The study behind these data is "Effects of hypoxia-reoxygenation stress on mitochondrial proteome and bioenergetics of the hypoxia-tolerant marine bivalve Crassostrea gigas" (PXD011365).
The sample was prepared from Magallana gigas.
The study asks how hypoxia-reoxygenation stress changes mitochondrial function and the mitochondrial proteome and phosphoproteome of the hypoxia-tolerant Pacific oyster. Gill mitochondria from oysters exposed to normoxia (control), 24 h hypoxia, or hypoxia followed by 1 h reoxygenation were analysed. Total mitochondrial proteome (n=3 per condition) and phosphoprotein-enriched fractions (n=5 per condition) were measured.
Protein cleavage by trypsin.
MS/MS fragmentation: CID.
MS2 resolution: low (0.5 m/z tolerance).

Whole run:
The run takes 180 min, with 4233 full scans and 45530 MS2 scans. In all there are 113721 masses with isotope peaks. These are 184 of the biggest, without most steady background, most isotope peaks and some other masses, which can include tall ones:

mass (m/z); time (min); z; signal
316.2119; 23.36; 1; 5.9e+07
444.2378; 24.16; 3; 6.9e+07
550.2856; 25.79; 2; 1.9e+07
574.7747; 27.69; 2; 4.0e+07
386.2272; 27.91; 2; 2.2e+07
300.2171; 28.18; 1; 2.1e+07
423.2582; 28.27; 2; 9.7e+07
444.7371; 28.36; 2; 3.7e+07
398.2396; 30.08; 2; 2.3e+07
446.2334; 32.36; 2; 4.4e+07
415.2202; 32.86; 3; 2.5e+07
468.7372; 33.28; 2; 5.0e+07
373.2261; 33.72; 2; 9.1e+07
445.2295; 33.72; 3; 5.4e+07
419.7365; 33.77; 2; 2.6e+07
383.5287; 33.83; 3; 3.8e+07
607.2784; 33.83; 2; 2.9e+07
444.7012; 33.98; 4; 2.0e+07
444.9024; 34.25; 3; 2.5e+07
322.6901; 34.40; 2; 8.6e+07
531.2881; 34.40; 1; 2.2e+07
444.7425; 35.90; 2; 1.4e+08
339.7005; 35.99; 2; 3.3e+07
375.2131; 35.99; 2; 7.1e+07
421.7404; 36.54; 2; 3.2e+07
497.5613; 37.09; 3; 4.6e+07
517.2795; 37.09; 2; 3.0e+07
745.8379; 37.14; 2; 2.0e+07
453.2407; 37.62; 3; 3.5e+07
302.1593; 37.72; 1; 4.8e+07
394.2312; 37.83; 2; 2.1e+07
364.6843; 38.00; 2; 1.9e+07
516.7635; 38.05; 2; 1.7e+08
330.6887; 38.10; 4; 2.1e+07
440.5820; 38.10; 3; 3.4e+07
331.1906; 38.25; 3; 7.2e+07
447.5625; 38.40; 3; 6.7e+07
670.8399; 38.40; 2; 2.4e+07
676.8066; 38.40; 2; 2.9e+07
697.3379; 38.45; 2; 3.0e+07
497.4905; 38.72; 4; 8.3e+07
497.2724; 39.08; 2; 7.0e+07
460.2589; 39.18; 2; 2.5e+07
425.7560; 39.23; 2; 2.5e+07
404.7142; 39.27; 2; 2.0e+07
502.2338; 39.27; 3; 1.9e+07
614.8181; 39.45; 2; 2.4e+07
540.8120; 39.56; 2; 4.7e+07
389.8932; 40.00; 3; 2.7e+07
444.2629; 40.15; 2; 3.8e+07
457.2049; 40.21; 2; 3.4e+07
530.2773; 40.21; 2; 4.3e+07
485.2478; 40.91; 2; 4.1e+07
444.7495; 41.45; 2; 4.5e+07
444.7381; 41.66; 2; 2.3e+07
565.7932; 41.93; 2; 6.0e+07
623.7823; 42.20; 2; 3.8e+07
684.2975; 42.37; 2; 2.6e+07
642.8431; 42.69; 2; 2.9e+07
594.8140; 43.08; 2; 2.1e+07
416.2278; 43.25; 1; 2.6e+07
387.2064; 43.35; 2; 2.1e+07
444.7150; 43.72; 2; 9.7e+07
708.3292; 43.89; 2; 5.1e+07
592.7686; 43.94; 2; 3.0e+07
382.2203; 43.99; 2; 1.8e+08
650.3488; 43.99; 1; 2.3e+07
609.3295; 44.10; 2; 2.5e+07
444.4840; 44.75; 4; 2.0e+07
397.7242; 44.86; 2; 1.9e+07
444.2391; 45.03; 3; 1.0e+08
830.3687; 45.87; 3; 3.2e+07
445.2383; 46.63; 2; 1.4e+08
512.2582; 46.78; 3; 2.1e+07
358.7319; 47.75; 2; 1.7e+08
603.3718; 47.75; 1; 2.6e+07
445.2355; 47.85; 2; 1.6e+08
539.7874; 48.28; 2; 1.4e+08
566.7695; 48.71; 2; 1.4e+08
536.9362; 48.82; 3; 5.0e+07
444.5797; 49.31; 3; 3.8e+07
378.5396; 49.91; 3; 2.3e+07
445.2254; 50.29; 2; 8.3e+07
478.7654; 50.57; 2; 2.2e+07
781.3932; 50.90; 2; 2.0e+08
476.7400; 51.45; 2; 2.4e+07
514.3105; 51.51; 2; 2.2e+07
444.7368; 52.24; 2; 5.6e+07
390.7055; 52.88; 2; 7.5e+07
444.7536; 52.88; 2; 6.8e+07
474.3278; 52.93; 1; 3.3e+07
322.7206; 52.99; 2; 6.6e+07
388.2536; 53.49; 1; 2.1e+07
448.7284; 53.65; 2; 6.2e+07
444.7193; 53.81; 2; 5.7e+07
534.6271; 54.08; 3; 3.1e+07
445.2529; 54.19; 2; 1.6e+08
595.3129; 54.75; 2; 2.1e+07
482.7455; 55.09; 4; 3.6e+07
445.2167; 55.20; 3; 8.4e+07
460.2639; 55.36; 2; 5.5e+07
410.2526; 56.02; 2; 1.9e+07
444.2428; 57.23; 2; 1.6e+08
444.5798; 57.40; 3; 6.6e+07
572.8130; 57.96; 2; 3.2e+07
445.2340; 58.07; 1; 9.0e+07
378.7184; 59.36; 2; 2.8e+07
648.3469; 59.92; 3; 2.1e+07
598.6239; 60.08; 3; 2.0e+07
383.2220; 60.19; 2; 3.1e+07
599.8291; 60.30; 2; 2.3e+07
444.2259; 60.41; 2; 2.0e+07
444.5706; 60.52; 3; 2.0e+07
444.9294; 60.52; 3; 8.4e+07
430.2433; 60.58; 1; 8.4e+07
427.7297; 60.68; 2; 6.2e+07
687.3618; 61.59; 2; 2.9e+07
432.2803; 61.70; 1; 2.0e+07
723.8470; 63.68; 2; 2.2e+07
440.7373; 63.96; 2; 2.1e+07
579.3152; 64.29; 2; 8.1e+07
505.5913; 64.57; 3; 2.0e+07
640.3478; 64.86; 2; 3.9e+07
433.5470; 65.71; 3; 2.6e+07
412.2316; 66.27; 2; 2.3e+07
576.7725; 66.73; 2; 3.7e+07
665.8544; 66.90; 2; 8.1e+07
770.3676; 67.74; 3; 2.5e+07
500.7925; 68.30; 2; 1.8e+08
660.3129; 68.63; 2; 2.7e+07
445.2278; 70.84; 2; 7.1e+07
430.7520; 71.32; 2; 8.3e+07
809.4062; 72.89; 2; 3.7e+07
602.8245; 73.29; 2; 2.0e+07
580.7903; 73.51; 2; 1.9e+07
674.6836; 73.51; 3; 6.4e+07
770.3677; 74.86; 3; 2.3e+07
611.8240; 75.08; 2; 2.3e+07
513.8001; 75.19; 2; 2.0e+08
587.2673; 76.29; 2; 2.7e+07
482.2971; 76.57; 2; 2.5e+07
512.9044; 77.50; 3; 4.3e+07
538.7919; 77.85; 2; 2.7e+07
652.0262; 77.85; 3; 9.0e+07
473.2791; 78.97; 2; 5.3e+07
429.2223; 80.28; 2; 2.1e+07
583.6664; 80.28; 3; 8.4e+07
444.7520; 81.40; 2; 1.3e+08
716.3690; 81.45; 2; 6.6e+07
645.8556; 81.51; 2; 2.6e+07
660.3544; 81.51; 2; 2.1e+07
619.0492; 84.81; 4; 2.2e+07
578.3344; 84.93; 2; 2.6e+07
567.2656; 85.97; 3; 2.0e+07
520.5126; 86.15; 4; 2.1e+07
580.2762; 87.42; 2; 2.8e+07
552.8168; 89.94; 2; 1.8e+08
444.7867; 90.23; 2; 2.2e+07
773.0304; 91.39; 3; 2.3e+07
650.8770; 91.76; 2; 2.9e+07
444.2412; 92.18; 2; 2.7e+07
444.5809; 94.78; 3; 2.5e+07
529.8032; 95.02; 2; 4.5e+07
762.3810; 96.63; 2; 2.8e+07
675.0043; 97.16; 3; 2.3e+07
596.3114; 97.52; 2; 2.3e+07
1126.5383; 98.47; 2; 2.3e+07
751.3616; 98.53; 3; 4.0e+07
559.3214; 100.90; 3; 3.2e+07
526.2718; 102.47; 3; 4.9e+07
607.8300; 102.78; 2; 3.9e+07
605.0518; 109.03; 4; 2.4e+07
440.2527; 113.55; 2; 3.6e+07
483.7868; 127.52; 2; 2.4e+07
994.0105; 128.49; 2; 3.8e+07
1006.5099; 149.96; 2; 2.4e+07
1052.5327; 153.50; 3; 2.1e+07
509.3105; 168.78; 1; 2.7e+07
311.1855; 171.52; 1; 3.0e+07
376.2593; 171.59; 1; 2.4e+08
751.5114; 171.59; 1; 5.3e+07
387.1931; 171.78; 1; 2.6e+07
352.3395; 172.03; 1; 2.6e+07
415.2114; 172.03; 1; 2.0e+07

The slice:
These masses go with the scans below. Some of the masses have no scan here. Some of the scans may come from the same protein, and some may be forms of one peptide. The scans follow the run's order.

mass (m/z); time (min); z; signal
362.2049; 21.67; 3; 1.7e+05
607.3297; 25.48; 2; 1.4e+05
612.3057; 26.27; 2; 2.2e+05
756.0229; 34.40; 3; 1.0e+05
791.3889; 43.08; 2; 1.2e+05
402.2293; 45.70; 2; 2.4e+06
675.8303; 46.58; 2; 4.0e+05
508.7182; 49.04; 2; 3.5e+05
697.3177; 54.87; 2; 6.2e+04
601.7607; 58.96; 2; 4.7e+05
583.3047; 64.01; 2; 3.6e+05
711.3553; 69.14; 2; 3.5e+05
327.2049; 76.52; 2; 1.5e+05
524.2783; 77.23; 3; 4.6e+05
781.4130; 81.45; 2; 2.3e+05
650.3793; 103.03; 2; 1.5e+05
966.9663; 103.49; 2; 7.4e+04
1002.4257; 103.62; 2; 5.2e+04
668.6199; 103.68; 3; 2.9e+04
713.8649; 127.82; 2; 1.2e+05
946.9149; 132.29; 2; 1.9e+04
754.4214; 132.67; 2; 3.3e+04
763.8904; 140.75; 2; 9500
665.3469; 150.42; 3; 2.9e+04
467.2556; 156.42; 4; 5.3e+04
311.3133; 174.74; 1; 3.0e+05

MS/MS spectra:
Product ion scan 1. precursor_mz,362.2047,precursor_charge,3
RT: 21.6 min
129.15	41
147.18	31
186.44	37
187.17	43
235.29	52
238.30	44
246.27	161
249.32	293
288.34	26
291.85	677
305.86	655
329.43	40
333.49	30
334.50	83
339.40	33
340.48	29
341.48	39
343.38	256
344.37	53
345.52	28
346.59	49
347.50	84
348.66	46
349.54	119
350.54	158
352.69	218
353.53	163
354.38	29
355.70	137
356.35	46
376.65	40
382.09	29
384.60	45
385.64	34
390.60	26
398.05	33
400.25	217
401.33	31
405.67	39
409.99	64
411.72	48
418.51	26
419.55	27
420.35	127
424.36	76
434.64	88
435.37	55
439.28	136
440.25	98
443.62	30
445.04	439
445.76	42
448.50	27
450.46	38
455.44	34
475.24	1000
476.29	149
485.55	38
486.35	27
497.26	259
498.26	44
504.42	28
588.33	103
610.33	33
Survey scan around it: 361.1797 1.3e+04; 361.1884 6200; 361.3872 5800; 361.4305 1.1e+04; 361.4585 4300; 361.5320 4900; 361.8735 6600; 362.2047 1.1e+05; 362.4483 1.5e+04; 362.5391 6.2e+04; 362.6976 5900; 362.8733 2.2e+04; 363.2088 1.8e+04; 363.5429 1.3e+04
Identified fragments: 147.18 (y(1)), 246.27 (y(2)), 475.24 (y(4)), 588.33 (y(5)), 400.25 (b(4)), 497.26 (b(5)), 249.32 (b(5)^2+), 610.33 (b(6)), 305.86 (b(6)^2+), 420.35 (b(8)^2+), 129.15 (y(1)-H2O), 343.38 (y(6)^2+ or y(9)^3+), 401.33 (b(4) iso1), 476.29 (y(4) iso1), 498.26 (b(5) iso1)
Peptide matches: {"GKDVPINDVK": "99%"}

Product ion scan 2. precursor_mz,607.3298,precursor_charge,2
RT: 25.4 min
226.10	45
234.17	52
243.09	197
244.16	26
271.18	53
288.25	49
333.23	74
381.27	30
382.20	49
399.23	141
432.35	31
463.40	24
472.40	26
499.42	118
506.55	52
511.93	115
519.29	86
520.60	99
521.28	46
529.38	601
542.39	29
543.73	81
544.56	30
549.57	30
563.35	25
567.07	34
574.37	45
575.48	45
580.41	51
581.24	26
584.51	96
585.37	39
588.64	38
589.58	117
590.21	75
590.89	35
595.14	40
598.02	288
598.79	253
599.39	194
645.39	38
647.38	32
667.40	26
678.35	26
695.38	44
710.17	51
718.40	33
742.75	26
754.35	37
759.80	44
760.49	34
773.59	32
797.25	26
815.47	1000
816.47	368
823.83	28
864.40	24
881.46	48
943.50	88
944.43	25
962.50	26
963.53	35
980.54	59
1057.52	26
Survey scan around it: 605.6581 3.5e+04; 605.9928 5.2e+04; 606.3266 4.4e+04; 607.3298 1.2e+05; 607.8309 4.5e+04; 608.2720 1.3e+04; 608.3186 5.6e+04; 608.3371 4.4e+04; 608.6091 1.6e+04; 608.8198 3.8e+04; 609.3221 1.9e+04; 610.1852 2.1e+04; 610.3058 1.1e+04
Identified fragments: 234.17 (y(2)), 333.23 (y(3)), 432.35 (y(4)), 519.29 (y(5)), 647.38 (y(6)), 718.40 (y(7)), 815.47 (y(8)), 943.50 (y(9)), 1057.52 (y(10)), 529.38 (y(10)^2+), 271.18 (b(3)), 399.23 (b(4)), 695.38 (b(7)), 881.46 (b(9)), 980.54 (b(10)), 381.27 (b(4)-H2O), 382.20 (b(4)-NH3), 678.35 (b(7)-NH3), 864.40 (b(9)-NH3), 962.50 (b(10)-H2O), 963.53 (b(10)-NH3), 243.09 (a(3)), 667.40 (a(7)), 816.47 (y(8) iso1), 944.43 (y(9) iso1)
Peptide matches: {"GVNQPAQSVVSK": "99%"}

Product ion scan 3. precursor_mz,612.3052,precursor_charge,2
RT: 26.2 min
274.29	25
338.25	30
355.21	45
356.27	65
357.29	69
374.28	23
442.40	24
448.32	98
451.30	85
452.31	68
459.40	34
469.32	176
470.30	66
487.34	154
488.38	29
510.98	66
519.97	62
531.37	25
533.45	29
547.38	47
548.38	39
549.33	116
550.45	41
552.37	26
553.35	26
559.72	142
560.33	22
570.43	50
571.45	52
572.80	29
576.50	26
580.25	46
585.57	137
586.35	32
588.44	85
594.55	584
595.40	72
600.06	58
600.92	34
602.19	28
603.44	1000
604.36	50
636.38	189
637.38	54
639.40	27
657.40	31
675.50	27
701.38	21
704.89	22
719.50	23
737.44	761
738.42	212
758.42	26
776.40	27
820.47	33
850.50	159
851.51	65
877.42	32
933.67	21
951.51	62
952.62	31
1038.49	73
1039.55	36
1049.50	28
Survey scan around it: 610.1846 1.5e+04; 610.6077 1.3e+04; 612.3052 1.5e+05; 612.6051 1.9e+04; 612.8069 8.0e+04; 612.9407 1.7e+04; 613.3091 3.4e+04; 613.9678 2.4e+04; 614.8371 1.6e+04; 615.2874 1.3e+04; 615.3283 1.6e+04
Identified fragments: 274.29 (y(2)), 448.32 (y(3)), 549.33 (y(4)), 636.38 (y(5)), 737.44 (y(6)), 850.50 (y(7)), 951.51 (y(8)), 1038.49 (y(9)), 374.28 (b(4)), 487.34 (b(5)), 588.44 (b(6)), 675.50 (b(7)), 776.40 (b(8)), 1049.50 (b(10)), 531.37 (y(4)-H2O), 719.50 (y(6)-H2O), 356.27 (b(4)-H2O), 357.29 (b(4)-NH3), 469.32 (b(5)-H2O), 570.43 (b(6)-H2O), 657.40 (b(7)-H2O), 758.42 (b(8)-H2O), 560.33 (a(6)), 603.44 (prec-H2O^2+), 488.38 (b(5) iso1), 550.45 (y(4) iso1), 637.38 (y(5) iso1), 738.42 (y(6) iso1), 851.51 (y(7) iso1), 952.62 (y(8) iso1), 1039.55 (y(9) iso1)
Peptide matches: {"ANSTITSTC[Propionamide]VR": "90%"}

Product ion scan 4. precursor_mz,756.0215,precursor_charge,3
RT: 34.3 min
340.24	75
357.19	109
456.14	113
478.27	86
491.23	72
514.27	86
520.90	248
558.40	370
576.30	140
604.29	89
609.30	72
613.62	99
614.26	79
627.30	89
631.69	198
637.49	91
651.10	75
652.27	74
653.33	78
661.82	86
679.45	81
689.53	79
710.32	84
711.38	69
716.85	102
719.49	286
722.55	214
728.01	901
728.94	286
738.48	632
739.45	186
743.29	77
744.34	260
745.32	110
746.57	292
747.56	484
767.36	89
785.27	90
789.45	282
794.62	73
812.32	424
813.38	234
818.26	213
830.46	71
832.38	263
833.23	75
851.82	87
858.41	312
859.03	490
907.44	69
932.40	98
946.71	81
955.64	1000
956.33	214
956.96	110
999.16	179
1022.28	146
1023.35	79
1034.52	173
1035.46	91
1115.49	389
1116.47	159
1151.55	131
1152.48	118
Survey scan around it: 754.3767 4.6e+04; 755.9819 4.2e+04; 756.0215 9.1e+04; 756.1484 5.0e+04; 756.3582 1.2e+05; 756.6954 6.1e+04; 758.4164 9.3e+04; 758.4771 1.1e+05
Identified fragments: 743.29 (y(7)), 830.46 (y(8)), 1115.49 (y(11)), 558.40 (y(11)^2+), 728.01 (y(14)^2+), 785.27 (y(15)^2+), 955.64 (y(19)^2+), 637.49 (y(19)^3+), 999.16 (y(20)^2+), 1034.52 (y(21)^2+), 722.55 (y(22)^3+), 357.19 (b(4)), 812.32 (b(9)), 1151.55 (b(12)), 576.30 (b(12)^2+), 679.45 (y(13)^2+ or b(8)-H2O), 813.38 (b(9) iso1), 1116.47 (y(11) iso1), 1152.48 (b(12) iso1)
Peptide matches: {"TPASPGSVDPNQPSTSSGVTHDK": "90%"}

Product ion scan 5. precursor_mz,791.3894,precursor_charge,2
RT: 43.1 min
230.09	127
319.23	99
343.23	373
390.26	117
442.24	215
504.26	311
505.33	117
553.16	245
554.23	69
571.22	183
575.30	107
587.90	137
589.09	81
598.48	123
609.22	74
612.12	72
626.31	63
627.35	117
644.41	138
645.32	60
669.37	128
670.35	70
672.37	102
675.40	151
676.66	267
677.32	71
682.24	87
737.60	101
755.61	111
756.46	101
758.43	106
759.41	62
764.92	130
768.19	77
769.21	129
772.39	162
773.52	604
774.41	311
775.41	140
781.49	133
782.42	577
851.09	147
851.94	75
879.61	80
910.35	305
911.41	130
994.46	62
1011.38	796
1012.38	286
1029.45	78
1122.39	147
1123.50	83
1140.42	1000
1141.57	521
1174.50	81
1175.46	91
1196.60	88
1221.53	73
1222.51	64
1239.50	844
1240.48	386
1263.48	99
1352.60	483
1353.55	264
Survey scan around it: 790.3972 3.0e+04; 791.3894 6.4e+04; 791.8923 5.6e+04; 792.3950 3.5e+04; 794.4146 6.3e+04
Identified fragments: 319.23 (y(3)), 390.26 (y(4)), 682.24 (y(6)), 910.35 (y(8)), 1011.38 (y(9)), 1140.42 (y(10)), 1239.50 (y(11)), 1352.60 (y(12)), 677.32 (y(12)^2+), 230.09 (b(2)), 343.23 (b(3)), 442.24 (b(4)), 571.22 (b(5)), 672.37 (b(6)), 1029.45 (b(9)), 1263.48 (b(11)), 994.46 (y(9)-NH3), 1122.39 (y(10)-H2O), 1221.53 (y(11)-H2O), 768.19 (b(7)-H2O), 769.21 (b(7)-NH3), 1174.50 (b(10)-H2O), 1175.46 (b(10)-NH3), 553.16 (y(5) or b(5)-H2O), 782.42 (prec-H2O^2+), 911.41 (y(8) iso1), 1123.50 (y(10)-H2O iso1), 1141.57 (y(10) iso1), 1240.48 (y(11) iso1), 1353.55 (y(12) iso1)
Peptide matches: {"TQIVETNNEYATAK": "99%"}

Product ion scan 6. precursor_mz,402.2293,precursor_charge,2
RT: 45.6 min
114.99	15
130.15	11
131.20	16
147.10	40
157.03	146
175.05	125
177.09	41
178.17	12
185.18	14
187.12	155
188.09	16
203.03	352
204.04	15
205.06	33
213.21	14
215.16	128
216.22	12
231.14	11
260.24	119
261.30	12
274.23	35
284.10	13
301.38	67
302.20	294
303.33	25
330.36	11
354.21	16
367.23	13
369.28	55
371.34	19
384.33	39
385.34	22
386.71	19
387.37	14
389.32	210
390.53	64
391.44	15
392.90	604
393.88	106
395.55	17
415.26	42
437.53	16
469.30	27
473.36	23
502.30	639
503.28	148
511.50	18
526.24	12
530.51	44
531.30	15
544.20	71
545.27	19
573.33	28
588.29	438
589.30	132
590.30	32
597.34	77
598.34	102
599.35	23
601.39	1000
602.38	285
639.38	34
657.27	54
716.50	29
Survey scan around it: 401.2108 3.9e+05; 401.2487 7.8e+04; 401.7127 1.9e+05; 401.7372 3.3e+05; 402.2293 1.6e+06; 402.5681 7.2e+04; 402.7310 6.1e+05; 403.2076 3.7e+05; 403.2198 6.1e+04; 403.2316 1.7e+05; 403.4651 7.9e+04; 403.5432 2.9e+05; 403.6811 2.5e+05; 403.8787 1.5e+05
Identified fragments: 147.10 (y(1)), 260.24 (y(2)), 389.32 (y(3)), 502.30 (y(4)), 601.39 (y(5)), 301.38 (y(5)^2+), 716.50 (y(6)), 203.03 (b(2)), 302.20 (b(3)), 415.26 (b(4)), 544.20 (b(5)), 657.27 (b(6)), 639.38 (b(6)-H2O), 175.05 (a(2)), 274.23 (a(3)), 392.90 (prec-H2O^2+), 503.28 (y(4) iso1), 545.27 (b(5) iso1), 602.38 (y(5) iso1)
Peptide matches: {"SDVIEIK": "90%"}

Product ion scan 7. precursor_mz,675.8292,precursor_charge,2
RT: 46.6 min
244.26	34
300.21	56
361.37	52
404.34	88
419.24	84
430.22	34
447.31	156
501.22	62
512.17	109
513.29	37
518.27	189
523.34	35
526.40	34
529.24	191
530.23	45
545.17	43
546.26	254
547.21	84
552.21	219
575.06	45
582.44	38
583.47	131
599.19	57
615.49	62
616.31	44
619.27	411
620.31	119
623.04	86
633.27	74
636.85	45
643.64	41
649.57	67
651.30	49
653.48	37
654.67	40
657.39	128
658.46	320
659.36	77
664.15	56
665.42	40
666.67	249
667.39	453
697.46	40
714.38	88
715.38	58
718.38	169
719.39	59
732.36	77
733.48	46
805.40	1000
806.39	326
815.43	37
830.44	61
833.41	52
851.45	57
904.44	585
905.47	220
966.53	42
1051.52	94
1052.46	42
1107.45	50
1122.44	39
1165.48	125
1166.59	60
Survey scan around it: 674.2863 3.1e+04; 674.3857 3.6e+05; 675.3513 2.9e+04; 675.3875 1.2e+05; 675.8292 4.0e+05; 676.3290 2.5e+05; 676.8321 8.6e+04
Identified fragments: 244.26 (y(2)), 404.34 (y(3)), 518.27 (y(4)), 619.27 (y(5)), 718.38 (y(6)), 805.40 (y(7)), 904.44 (y(8)), 1051.52 (y(9)), 526.40 (y(9)^2+), 1165.48 (y(10)), 583.47 (y(10)^2+), 300.21 (b(3)), 447.31 (b(4)), 546.26 (b(5)), 633.27 (b(6)), 732.36 (b(7)), 833.41 (b(8)), 1107.45 (b(10)), 501.22 (y(4)-NH3), 430.22 (b(4)-NH3), 529.24 (b(5)-NH3), 714.38 (b(7)-H2O), 815.43 (b(8)-H2O), 419.24 (a(4)), 666.67 (prec-H2O^2+), 530.23 (b(5)-NH3 iso1), 547.21 (b(5) iso1), 620.31 (y(5) iso1), 719.39 (y(6) iso1), 733.48 (b(7) iso1), 806.39 (y(7) iso1), 905.47 (y(8) iso1), 1052.46 (y(9) iso1), 1166.59 (y(10) iso1)
Peptide matches: {"GQNFVSVTNC[Carbamidomethyl]PK": "99%"}

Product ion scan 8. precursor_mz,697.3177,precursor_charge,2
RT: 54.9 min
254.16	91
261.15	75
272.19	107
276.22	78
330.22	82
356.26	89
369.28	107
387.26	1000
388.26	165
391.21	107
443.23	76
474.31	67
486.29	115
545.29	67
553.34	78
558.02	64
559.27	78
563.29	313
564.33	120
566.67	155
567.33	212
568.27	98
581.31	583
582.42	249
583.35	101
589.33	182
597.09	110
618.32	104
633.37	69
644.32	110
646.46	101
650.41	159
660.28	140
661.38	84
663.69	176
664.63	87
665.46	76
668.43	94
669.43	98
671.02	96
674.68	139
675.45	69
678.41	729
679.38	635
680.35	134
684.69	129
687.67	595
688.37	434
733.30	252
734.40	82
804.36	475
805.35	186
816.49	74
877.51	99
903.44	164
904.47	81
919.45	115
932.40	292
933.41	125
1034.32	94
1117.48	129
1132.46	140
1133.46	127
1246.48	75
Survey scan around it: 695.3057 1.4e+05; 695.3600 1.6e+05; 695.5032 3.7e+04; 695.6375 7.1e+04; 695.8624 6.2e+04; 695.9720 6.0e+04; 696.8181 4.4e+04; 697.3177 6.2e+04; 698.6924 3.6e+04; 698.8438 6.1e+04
Identified fragments: 276.22 (y(2)), 618.32 (y(5)), 733.30 (y(6)), 804.36 (y(7)), 567.33 (y(10)^2+), 261.15 (b(2)), 486.29 (y(4)-H2O), 330.22 (b(3)-H2O), 443.23 (b(4)-H2O), 644.32 (b(6)-NH3), 633.37 (a(6)), 688.37 (prec-H2O^2+), 734.40 (y(6) iso1), 805.35 (y(7) iso1)
Peptide matches: {"MESLQ[Deamidated]ADNDITR": "35%", "MESLQADNDITR at M+1": "15%"}

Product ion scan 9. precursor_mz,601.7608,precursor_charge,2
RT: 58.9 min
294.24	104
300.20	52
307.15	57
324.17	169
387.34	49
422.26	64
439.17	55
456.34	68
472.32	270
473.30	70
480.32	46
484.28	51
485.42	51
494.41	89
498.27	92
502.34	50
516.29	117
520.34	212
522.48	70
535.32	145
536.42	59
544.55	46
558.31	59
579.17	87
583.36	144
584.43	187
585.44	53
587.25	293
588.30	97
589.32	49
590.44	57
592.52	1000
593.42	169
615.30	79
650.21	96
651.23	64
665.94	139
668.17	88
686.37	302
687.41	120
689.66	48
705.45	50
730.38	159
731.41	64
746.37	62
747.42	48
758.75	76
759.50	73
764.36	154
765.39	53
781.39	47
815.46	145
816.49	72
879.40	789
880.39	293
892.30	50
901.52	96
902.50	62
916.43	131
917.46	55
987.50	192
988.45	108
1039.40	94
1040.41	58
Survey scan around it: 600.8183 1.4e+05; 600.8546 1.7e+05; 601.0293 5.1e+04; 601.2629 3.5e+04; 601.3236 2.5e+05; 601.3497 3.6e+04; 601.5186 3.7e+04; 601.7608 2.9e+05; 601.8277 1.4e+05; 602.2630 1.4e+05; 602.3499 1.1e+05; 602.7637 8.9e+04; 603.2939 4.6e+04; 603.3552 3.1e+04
Identified fragments: 294.24 (y(2)), 422.26 (y(3)), 535.32 (y(4)), 764.36 (y(6)), 879.40 (y(7)), 1039.40 (y(8)), 520.34 (y(8)^2+), 324.17 (b(2)), 439.17 (b(3)), 668.17 (b(5)), 781.39 (b(6)), 746.37 (y(6)-H2O), 892.30 (b(7)-NH3), 650.21 (b(5)-H2O or y(5)), 592.52 (prec-H2O^2+), 536.42 (y(4) iso1), 765.39 (y(6) iso1), 880.39 (y(7) iso1), 1040.41 (y(8) iso1)
Peptide matches: {"YC[Carbamidomethyl]DNDLQFK": "99%"}

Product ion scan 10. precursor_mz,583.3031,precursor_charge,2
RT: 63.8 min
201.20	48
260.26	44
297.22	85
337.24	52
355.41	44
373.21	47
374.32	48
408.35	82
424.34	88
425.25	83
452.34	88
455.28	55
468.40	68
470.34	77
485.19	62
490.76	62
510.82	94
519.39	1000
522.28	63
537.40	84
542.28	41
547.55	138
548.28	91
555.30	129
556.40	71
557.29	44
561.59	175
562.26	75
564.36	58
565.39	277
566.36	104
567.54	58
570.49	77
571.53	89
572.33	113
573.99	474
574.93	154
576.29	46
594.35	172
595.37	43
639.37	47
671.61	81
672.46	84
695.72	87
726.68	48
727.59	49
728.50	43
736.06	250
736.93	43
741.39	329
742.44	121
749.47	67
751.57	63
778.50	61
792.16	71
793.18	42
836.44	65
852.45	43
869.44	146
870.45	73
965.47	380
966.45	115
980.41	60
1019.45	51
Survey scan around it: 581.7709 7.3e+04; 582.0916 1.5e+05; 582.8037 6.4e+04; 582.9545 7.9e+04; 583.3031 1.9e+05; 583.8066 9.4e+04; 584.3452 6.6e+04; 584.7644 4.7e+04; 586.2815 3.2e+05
Identified fragments: 260.26 (y(2)), 374.32 (y(3)), 537.40 (y(4)), 594.35 (y(5)), 741.39 (y(6)), 869.44 (y(7)), 548.28 (y(10)^2+), 297.22 (b(4)), 425.25 (b(5)), 572.33 (b(6)), 1019.45 (b(10)), 852.45 (y(7)-NH3), 555.30 (b(6)-NH3), 519.39 (y(9)^2+ or y(4)-H2O), 573.99 (prec-H2O^2+), 595.37 (y(5) iso1), 742.44 (y(6) iso1), 870.45 (y(7) iso1)
Peptide matches: {"AGPAQFGYNLK": "99%"}

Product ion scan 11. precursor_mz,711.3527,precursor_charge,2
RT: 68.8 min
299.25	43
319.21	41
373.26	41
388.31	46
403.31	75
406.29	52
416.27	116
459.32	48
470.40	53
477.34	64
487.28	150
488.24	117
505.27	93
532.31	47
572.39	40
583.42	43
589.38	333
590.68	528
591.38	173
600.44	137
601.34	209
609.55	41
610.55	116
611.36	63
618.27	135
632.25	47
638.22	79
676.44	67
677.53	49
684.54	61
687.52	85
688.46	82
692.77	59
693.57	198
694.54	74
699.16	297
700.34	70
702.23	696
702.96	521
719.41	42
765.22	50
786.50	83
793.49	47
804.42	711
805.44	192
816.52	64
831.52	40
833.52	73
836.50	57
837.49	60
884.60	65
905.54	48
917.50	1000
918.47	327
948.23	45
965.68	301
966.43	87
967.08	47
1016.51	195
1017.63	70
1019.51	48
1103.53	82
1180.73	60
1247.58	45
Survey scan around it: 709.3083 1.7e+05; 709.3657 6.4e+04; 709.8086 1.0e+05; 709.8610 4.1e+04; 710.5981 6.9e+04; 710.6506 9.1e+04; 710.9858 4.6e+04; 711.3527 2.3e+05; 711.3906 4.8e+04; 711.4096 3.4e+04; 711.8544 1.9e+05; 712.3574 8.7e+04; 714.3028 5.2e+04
Identified fragments: 403.31 (y(3)), 532.31 (y(4)), 589.38 (y(5)), 804.42 (y(7)), 917.50 (y(8)), 459.32 (y(8)^2+), 1016.51 (y(9)), 1103.53 (y(10)), 319.21 (b(3)), 406.29 (b(4)), 505.27 (b(5)), 618.27 (b(6)), 833.52 (b(8)), 1019.51 (b(10)), 1247.58 (b(12)), 572.39 (y(5)-NH3), 388.31 (b(4)-H2O), 487.28 (b(5)-H2O), 601.34 (b(6)-NH3), 816.52 (b(8)-NH3), 477.34 (a(5)), 600.44 (b(6)-H2O or y(11)-H2O^2+), 702.23 (prec-H2O^2+), 805.44 (y(7) iso1), 918.47 (y(8) iso1), 1017.63 (y(9) iso1)
Peptide matches: {"FGNSVLSQGEIDR": "99%"}

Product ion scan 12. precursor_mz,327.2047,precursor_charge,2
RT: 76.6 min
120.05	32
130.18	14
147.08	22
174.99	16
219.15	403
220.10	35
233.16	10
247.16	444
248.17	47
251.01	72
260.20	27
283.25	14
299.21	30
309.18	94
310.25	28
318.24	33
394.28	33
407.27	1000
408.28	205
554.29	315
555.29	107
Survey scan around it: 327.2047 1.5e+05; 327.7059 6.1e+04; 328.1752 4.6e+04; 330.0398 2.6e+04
Identified fragments: none made
Peptide matches: no confident match

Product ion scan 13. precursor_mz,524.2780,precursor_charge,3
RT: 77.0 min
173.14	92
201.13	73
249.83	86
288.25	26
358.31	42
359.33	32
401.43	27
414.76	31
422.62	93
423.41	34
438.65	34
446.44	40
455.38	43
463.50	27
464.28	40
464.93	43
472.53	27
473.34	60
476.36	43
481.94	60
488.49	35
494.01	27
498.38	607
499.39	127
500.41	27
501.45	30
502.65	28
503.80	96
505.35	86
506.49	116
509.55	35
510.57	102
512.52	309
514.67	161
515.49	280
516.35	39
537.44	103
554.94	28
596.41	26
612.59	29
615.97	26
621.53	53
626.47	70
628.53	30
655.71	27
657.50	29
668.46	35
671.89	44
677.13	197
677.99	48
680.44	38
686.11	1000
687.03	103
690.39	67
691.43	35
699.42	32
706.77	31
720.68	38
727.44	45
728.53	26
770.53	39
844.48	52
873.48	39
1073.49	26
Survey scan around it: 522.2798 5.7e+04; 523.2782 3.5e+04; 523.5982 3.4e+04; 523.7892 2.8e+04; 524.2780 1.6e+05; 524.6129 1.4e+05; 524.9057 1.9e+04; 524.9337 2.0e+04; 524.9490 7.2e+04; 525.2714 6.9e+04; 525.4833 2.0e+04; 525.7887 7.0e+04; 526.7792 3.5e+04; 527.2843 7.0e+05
Identified fragments: 288.25 (y(2)), 401.43 (y(3)), 498.38 (y(4)), 249.83 (y(4)^2+), 626.47 (y(5)), 727.44 (y(6)), 488.49 (y(8)^2+), 621.53 (y(10)^2+), 686.11 (y(11)^2+), 201.13 (b(2)), 596.41 (b(5)), 844.48 (b(7)), 422.62 (b(7)^2+), 473.34 (b(8)^2+), 1073.49 (b(9)), 537.44 (b(9)^2+), 677.13 (y(11)-H2O^2+), 173.14 (a(2)), 499.39 (y(4) iso1), 728.53 (y(6) iso1)
Peptide matches: {"SIEEHFTTQPLIR": "99%"}

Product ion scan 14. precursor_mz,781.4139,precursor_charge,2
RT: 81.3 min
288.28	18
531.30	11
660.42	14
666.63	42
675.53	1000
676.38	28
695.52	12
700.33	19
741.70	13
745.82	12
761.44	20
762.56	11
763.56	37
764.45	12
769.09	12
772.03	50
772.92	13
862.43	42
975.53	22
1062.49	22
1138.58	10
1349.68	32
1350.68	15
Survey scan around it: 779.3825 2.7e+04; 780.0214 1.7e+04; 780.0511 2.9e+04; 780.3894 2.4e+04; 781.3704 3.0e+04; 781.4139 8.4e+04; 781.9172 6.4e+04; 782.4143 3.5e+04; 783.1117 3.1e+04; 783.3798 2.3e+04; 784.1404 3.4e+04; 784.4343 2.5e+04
Identified fragments: 288.28 (y(2)), 531.30 (y(4)), 660.42 (y(5)), 761.44 (y(6)), 862.43 (y(7)), 975.53 (y(8)), 1349.68 (y(11)), 675.53 (y(11)^2+), 700.33 (b(6)), 666.63 (y(11)-H2O^2+), 762.56 (y(6) iso1), 1350.68 (y(11) iso1)
Peptide matches: {"IVPNYLTTEQDIR": "99%"}

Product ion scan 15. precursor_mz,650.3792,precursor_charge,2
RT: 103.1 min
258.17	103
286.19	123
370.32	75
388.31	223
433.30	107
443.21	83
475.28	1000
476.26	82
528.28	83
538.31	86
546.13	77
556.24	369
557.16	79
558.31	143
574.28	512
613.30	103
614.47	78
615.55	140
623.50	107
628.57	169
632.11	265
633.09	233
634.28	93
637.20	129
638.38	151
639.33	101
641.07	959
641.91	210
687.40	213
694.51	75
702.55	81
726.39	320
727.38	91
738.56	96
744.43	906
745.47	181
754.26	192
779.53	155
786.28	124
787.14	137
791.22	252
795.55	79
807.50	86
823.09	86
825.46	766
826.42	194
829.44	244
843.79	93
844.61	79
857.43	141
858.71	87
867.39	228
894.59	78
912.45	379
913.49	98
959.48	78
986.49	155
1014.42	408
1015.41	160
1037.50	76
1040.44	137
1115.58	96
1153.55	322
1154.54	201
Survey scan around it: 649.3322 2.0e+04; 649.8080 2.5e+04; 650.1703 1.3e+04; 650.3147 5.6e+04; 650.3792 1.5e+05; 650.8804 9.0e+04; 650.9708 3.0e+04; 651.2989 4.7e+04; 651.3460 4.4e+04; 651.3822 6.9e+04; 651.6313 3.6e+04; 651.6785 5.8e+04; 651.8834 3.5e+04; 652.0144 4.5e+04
Identified fragments: 388.31 (y(3)), 475.28 (y(4)), 574.28 (y(5)), 687.40 (y(6)), 744.43 (y(7)), 857.43 (y(8)), 986.49 (y(9)), 1115.58 (y(10)), 558.31 (y(10)^2+), 443.21 (b(4)), 556.24 (b(5)), 613.30 (b(6)), 726.39 (b(7)), 825.46 (b(8)), 912.45 (b(9)), 1040.44 (b(10)), 1153.55 (b(11)), 370.32 (y(3)-H2O), 538.31 (b(5)-H2O), 807.50 (b(8)-H2O), 894.59 (b(9)-H2O), 286.19 (a(3)), 528.28 (a(5)), 641.07 (prec-H2O^2+), 476.26 (y(4) iso1), 557.16 (b(5) iso1), 745.47 (y(7) iso1), 826.42 (b(8) iso1), 913.49 (b(9) iso1), 1154.54 (b(11) iso1)
Peptide matches: {"ALEELGLVSQIK": "99%"}

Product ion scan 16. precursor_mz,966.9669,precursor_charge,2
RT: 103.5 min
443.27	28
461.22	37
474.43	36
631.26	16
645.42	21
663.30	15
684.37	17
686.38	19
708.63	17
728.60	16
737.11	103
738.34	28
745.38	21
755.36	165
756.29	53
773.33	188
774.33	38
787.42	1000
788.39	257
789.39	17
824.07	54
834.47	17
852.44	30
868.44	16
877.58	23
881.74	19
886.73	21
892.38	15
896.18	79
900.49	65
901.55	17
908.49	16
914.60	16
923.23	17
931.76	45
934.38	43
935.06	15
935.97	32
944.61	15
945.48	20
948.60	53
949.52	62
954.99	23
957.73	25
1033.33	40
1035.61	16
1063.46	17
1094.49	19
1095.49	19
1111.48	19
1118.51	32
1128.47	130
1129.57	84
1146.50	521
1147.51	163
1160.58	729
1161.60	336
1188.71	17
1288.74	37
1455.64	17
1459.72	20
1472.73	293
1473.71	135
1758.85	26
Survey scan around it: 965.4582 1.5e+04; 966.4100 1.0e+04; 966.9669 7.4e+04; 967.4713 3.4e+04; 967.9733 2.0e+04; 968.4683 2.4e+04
Identified fragments: 474.43 (y(3)), 787.42 (y(6)), 900.49 (y(7)), 1160.58 (y(9)), 1288.74 (y(10)), 1472.73 (y(12)), 737.11 (y(12)^2+), 824.07 (y(13)^2+), 896.18 (y(15)^2+), 461.22 (b(5)), 773.33 (b(8)), 1033.33 (b(10)), 1146.50 (b(11)), 1459.72 (b(14)), 1758.85 (b(16)), 443.27 (b(5)-H2O), 755.36 (b(8)-H2O), 1128.47 (b(11)-H2O), 745.38 (a(8)), 1118.51 (a(11)), 774.33 (b(8) iso1), 788.39 (y(6) iso1), 901.55 (y(7) iso1), 1129.57 (b(11)-H2O iso1), 1147.51 (b(11) iso1), 1161.60 (y(9) iso1), 1473.71 (y(12) iso1)
Peptide matches: {"AASGC[Propionamide]PSQPYIPSELWR": "70%"}

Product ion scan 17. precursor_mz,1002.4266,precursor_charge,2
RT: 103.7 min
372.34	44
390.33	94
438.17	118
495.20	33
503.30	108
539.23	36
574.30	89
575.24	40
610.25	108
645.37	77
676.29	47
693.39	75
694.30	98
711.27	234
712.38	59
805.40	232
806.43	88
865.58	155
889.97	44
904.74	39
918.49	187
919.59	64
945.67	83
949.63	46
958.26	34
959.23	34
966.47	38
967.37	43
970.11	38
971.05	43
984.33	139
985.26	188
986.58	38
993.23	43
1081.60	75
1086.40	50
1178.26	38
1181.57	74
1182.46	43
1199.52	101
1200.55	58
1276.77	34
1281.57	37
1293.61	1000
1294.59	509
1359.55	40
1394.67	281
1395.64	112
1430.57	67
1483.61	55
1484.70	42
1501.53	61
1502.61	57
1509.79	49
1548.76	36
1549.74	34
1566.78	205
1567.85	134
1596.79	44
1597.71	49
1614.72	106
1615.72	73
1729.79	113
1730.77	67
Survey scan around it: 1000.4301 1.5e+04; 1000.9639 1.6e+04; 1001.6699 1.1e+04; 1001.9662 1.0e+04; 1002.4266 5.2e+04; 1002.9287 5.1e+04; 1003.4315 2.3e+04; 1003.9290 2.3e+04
Identified fragments: 390.33 (y(3)), 503.30 (y(4)), 574.30 (y(5)), 645.37 (y(6)), 805.40 (y(7)), 918.49 (y(8)), 1081.60 (y(9)), 1293.61 (y(11)), 1394.67 (y(12)), 1509.79 (y(13)), 1566.78 (y(14)), 1729.79 (y(15)), 865.58 (y(15)^2+), 945.67 (y(16)^2+), 438.17 (b(3)), 495.20 (b(4)), 610.25 (b(5)), 711.27 (b(6)), 1086.40 (b(9)), 1199.52 (b(10)), 1359.55 (b(11)), 1430.57 (b(12)), 1501.53 (b(13)), 1614.72 (b(14)), 372.34 (y(3)-H2O), 1548.76 (y(14)-H2O), 693.39 (b(6)-H2O), 694.30 (b(6)-NH3), 1181.57 (b(10)-H2O), 1483.61 (b(13)-H2O), 1596.79 (b(14)-H2O), 1597.71 (b(14)-NH3), 575.24 (y(5) iso1), 712.38 (b(6) iso1), 806.43 (y(7) iso1), 919.59 (y(8) iso1), 1200.55 (b(10) iso1), 1294.59 (y(11) iso1), 1395.64 (y(12) iso1), 1502.61 (b(13) iso1), 1567.85 (y(14) iso1), 1615.72 (b(14) iso1), 1730.77 (y(15) iso1)
Peptide matches: {"NC[Carbamidomethyl]YGDTPDYLC[Carbamidomethyl]AAIENK": "99%"}

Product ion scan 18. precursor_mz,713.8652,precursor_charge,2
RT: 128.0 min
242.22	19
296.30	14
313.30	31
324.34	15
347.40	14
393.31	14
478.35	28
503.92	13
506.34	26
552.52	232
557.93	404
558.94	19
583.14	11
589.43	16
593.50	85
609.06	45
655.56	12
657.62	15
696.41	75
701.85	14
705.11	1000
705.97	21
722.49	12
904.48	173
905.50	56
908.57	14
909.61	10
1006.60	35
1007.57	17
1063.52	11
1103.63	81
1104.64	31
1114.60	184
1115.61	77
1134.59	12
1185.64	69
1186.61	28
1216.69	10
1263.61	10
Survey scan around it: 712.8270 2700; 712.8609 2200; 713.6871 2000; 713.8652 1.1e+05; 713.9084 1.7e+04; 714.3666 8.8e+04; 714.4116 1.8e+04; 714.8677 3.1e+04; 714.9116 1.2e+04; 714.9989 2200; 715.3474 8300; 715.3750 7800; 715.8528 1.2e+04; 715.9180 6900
Identified fragments: 609.06 (y(5)), 705.11 (prec-H2O^2+)
Peptide matches: {"SVGFQSVLDM[Oxidation]LSK": "85%"}

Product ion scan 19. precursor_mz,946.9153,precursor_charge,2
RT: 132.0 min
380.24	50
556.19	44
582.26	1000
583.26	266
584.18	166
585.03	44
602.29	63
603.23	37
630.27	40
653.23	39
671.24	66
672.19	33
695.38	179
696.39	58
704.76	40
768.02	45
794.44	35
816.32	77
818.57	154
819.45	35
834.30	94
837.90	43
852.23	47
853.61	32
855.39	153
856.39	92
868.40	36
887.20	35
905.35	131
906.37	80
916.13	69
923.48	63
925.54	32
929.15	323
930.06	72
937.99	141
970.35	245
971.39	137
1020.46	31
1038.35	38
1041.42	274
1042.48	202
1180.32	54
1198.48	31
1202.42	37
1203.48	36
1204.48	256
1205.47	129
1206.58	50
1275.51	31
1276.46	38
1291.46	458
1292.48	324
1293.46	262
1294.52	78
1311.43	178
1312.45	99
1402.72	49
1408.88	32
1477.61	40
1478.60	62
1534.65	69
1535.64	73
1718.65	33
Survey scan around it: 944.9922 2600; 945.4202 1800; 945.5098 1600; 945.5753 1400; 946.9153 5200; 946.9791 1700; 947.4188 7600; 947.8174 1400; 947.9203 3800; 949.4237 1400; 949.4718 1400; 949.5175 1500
Identified fragments: 582.26 (y(4)), 695.38 (y(5)), 855.39 (y(6)), 970.35 (y(7)), 1041.42 (y(8)), 1204.48 (y(9)), 1291.46 (y(10)), 1477.61 (y(11)), 1534.65 (y(12)), 768.02 (y(12)^2+), 818.57 (y(13)^2+), 602.29 (b(6)), 852.23 (b(8)), 923.48 (b(9)), 1038.35 (b(10)), 1198.48 (b(11)), 1311.43 (b(12)), 1718.65 (b(15)), 671.24 (b(7)-H2O), 834.30 (b(8)-H2O), 905.35 (b(9)-H2O), 1020.46 (b(10)-H2O), 1180.32 (b(11)-H2O), 937.99 (prec-H2O^2+), 583.26 (y(4) iso1), 696.39 (y(5) iso1), 856.39 (y(6) iso1), 906.37 (b(9)-H2O iso1), 971.39 (y(7) iso1), 1042.48 (y(8) iso1), 1205.47 (y(9) iso1), 1292.48 (y(10) iso1), 1312.45 (b(12) iso1), 1535.64 (y(12) iso1)
Peptide matches: {"EGATGWSYADC[Carbamidomethyl]LPYFR": "99%"}

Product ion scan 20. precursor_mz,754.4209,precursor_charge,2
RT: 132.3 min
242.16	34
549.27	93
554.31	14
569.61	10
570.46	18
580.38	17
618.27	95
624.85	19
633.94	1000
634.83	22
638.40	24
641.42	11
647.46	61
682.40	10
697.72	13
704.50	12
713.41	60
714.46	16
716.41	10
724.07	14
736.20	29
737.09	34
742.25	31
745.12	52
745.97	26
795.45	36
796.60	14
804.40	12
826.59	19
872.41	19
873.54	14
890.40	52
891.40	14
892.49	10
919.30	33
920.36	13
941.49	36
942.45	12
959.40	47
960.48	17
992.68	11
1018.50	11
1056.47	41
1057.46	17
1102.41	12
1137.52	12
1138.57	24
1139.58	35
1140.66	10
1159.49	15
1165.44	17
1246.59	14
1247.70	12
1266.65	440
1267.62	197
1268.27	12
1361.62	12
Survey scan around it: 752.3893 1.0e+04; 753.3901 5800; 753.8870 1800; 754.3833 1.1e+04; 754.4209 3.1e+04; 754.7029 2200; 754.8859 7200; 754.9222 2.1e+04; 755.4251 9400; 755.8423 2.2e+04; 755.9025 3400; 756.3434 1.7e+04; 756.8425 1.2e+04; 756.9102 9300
Identified fragments: 713.41 (y(6)), 941.49 (y(8)), 1056.47 (y(9)), 1266.65 (y(11)), 633.94 (y(11)^2+), 242.16 (b(2)), 795.45 (b(7)), 549.27 (b(5)-H2O), 714.46 (y(6) iso1), 796.60 (b(7) iso1), 942.45 (y(8) iso1), 1057.46 (y(9) iso1), 1267.62 (y(11) iso1)
Peptide matches: {"LQPLDDLPQLLDK": "99%"}

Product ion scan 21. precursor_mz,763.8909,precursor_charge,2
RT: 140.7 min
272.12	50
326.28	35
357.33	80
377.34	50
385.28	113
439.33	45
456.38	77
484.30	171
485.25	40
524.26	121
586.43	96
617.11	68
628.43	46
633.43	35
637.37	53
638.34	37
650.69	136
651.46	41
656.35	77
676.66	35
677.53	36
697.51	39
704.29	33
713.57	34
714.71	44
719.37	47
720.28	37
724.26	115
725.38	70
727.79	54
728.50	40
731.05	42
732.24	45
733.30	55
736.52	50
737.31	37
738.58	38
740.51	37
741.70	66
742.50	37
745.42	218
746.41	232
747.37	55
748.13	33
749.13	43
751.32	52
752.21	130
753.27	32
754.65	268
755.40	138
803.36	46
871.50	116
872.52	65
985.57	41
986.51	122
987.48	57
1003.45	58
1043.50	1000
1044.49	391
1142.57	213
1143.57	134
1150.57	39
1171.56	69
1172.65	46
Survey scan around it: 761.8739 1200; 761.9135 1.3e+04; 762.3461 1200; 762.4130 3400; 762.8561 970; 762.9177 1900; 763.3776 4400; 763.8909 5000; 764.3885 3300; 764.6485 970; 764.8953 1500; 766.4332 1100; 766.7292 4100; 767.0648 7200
Identified fragments: 377.34 (y(3)), 524.26 (y(4)), 637.37 (y(5)), 724.26 (y(6)), 871.50 (y(7)), 986.51 (y(8)), 1043.50 (y(9)), 1142.57 (y(10)), 272.12 (b(3)), 385.28 (b(4)), 484.30 (b(5)), 656.35 (b(7)), 803.36 (b(8)), 1003.45 (b(10)), 1150.57 (b(11)), 985.57 (b(10)-H2O), 357.33 (a(4)), 456.38 (a(5)), 485.25 (b(5) iso1), 725.38 (y(6) iso1), 987.48 (y(8) iso1), 1044.49 (y(9) iso1), 1143.57 (y(10) iso1)
Peptide matches: {"VGDLVGDFSLFTEK": "99%"}

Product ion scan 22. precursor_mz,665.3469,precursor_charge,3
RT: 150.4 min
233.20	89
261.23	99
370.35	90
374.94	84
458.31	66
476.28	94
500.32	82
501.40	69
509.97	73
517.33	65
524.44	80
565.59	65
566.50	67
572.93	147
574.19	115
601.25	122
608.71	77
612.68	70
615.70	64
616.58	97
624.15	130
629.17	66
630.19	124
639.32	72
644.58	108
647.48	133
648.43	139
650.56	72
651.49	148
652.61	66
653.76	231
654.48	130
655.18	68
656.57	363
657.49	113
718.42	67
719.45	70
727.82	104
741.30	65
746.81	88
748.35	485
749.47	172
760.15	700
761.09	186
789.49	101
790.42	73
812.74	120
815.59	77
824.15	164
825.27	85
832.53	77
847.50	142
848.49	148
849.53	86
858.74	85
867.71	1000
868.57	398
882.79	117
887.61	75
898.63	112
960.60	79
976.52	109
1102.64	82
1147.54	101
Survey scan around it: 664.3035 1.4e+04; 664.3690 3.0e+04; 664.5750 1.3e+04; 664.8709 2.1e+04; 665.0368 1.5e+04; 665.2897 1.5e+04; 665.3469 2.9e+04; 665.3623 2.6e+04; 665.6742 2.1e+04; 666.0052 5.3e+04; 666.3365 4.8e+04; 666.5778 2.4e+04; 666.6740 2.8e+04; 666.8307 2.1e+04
Identified fragments: 848.49 (y(7)), 509.97 (y(9)^2+), 566.50 (y(10)^2+), 624.15 (y(11)^2+), 882.79 (y(15)^2+), 601.25 (b(5)), 748.35 (b(6)), 374.94 (b(6)^2+), 976.52 (b(8)), 574.19 (b(10)^2+), 639.32 (b(11)^2+), 760.15 (b(13)^2+), 458.31 (y(4)-NH3), 749.47 (b(6) iso1), 849.53 (y(7) iso1)
Peptide matches: {"VMTRLFDLIGMELGQDR": "45%", "TLMGLHHDIQLSM[Oxidation]QVVR": "10%"}

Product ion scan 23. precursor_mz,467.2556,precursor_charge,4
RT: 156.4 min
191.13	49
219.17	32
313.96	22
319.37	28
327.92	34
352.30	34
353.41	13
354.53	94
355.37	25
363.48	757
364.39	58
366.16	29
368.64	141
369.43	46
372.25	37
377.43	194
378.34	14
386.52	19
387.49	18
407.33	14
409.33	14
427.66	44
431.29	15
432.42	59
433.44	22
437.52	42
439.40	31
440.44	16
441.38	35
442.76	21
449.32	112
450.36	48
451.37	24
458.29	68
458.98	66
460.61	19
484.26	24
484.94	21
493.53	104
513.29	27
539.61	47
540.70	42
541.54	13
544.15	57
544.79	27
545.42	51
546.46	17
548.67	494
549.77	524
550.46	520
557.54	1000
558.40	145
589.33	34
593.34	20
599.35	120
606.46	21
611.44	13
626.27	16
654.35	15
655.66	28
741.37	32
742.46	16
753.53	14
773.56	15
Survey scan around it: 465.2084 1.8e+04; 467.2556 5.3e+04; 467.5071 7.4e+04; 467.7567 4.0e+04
Identified fragments: 493.53 (y(8)^2+), 557.54 (y(9)^2+), 550.46 (y(14)^3+), 599.35 (y(15)^3+), 219.17 (b(2)), 377.43 (b(7)^2+), 441.38 (b(8)^2+), 548.67 (b(10)^2+), 191.13 (a(2))
Peptide matches: {"AFSHNPVQTLVQHFLK": "99%"}

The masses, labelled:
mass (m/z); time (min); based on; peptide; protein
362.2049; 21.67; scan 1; GKDVPINDVK; Large ribosomal subunit protein bL19m (A0A8W8MXV7)
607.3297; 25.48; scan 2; GVNQPAQSVVSK; HECT-type E3 ubiquitin transferase (K1QLK6)
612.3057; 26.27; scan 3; ANSTITSTC[Propionamide]VR; Uncharacterized protein (A0A8W8M457)
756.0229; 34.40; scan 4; TPASPGSVDPNQPSTSSGVTHDK; HECT-type E3 ubiquitin transferase (K1QLK6)
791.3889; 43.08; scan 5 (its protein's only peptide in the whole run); TQIVETNNEYATAK; Uncharacterized protein (K1QM24) (rests on one peptide)
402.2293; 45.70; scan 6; SDVIEIK; Uncharacterized protein (A0A8W8M457)
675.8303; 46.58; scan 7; GQNFVSVTNC[Carbamidomethyl]PK; DZIP3-like HEPN domain-containing protein (A0A8W8JX10)
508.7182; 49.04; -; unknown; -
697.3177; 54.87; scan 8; MESLQ[Deamidated]ADNDITR (only a guess); Sarcolemmal membrane-associated protein (A0A8W8M6G1), if the peptide is right
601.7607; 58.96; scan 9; YC[Carbamidomethyl]DNDLQFK; DZIP3-like HEPN domain-containing protein (A0A8W8JX10)
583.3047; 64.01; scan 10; AGPAQFGYNLK; HECT-type E3 ubiquitin transferase (K1QLK6)
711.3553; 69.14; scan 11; FGNSVLSQGEIDR; DZIP3-like HEPN domain-containing protein (A0A8W8JX10)
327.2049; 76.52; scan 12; unknown; -
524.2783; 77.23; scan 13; SIEEHFTTQPLIR; DZIP3-like HEPN domain-containing protein (A0A8W8JX10)
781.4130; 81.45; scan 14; IVPNYLTTEQDIR; Choline dehydrogenase (A0A8W8JQG3)
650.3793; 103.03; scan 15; ALEELGLVSQIK; Uncharacterized protein (A0A8W8MDQ0)
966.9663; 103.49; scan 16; AASGC[Propionamide]PSQPYIPSELWR (uncertain); DZIP3-like HEPN domain-containing protein (A0A8W8JX10), if the peptide is right
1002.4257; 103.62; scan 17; NC[Carbamidomethyl]YGDTPDYLC[Carbamidomethyl]AAIENK; DZIP3-like HEPN domain-containing protein (A0A8W8JX10)
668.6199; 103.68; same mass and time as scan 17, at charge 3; NC[Carbamidomethyl]YGDTPDYLC[Carbamidomethyl]AAIENK; DZIP3-like HEPN domain-containing protein (A0A8W8JX10)
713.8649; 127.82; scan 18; SVGFQSVLDM[Oxidation]LSK; DZIP3-like HEPN domain-containing protein (A0A8W8JX10)
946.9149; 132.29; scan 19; EGATGWSYADC[Carbamidomethyl]LPYFR; Choline dehydrogenase (A0A8W8JQG3)
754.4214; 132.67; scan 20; LQPLDDLPQLLDK; Uncharacterized protein (A0A8W8MDQ0)
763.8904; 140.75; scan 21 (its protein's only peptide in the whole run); VGDLVGDFSLFTEK; Adenylosuccinate synthetase (K1R984) (rests on one peptide)
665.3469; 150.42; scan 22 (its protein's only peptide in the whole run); VMTRLFDLIGMELGQDR (only a guess); Cnd1 domain-containing protein (K1P6F0), if the peptide is right (rests on one peptide)
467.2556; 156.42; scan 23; AFSHNPVQTLVQHFLK; DZIP3-like HEPN domain-containing protein (A0A8W8JX10)
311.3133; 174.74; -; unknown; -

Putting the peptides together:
- Scans 2, 4 and 10: 3 peptides of HECT-type E3 ubiquitin transferase (CGI_10009575, K1QLK6, Magallana gigas). These scans cover residues 509-531, 2227-2238 and 2694-2704 of its 4366 residues.
- Scans 3 and 6: 2 peptides of Uncharacterized protein (A0A8W8M457, Magallana gigas). These scans cover residues 86-96 and 129-135 of its 146 residues.
- Scans 7, 9, 11, 13, 17, 18 and 23: 7 peptides of DZIP3-like HEPN domain-containing protein (A0A8W8JX10, Magallana gigas). These scans cover residues 10-21, 34-50, 317-329, 391-399, 529-541, 616-628 and 653-668 of its 835 residues. Scan 16 may belong here too.
- Scans 14 and 19: 2 peptides of Choline dehydrogenase (A0A8W8JQG3, Magallana gigas). These scans cover residues 757-772 and 1053-1065 of its 1200 residues.
- Scans 15 and 20: 2 peptides of Uncharacterized protein (A0A8W8MDQ0, Magallana gigas). These scans cover residues 102-113 and 289-301 of its 582 residues.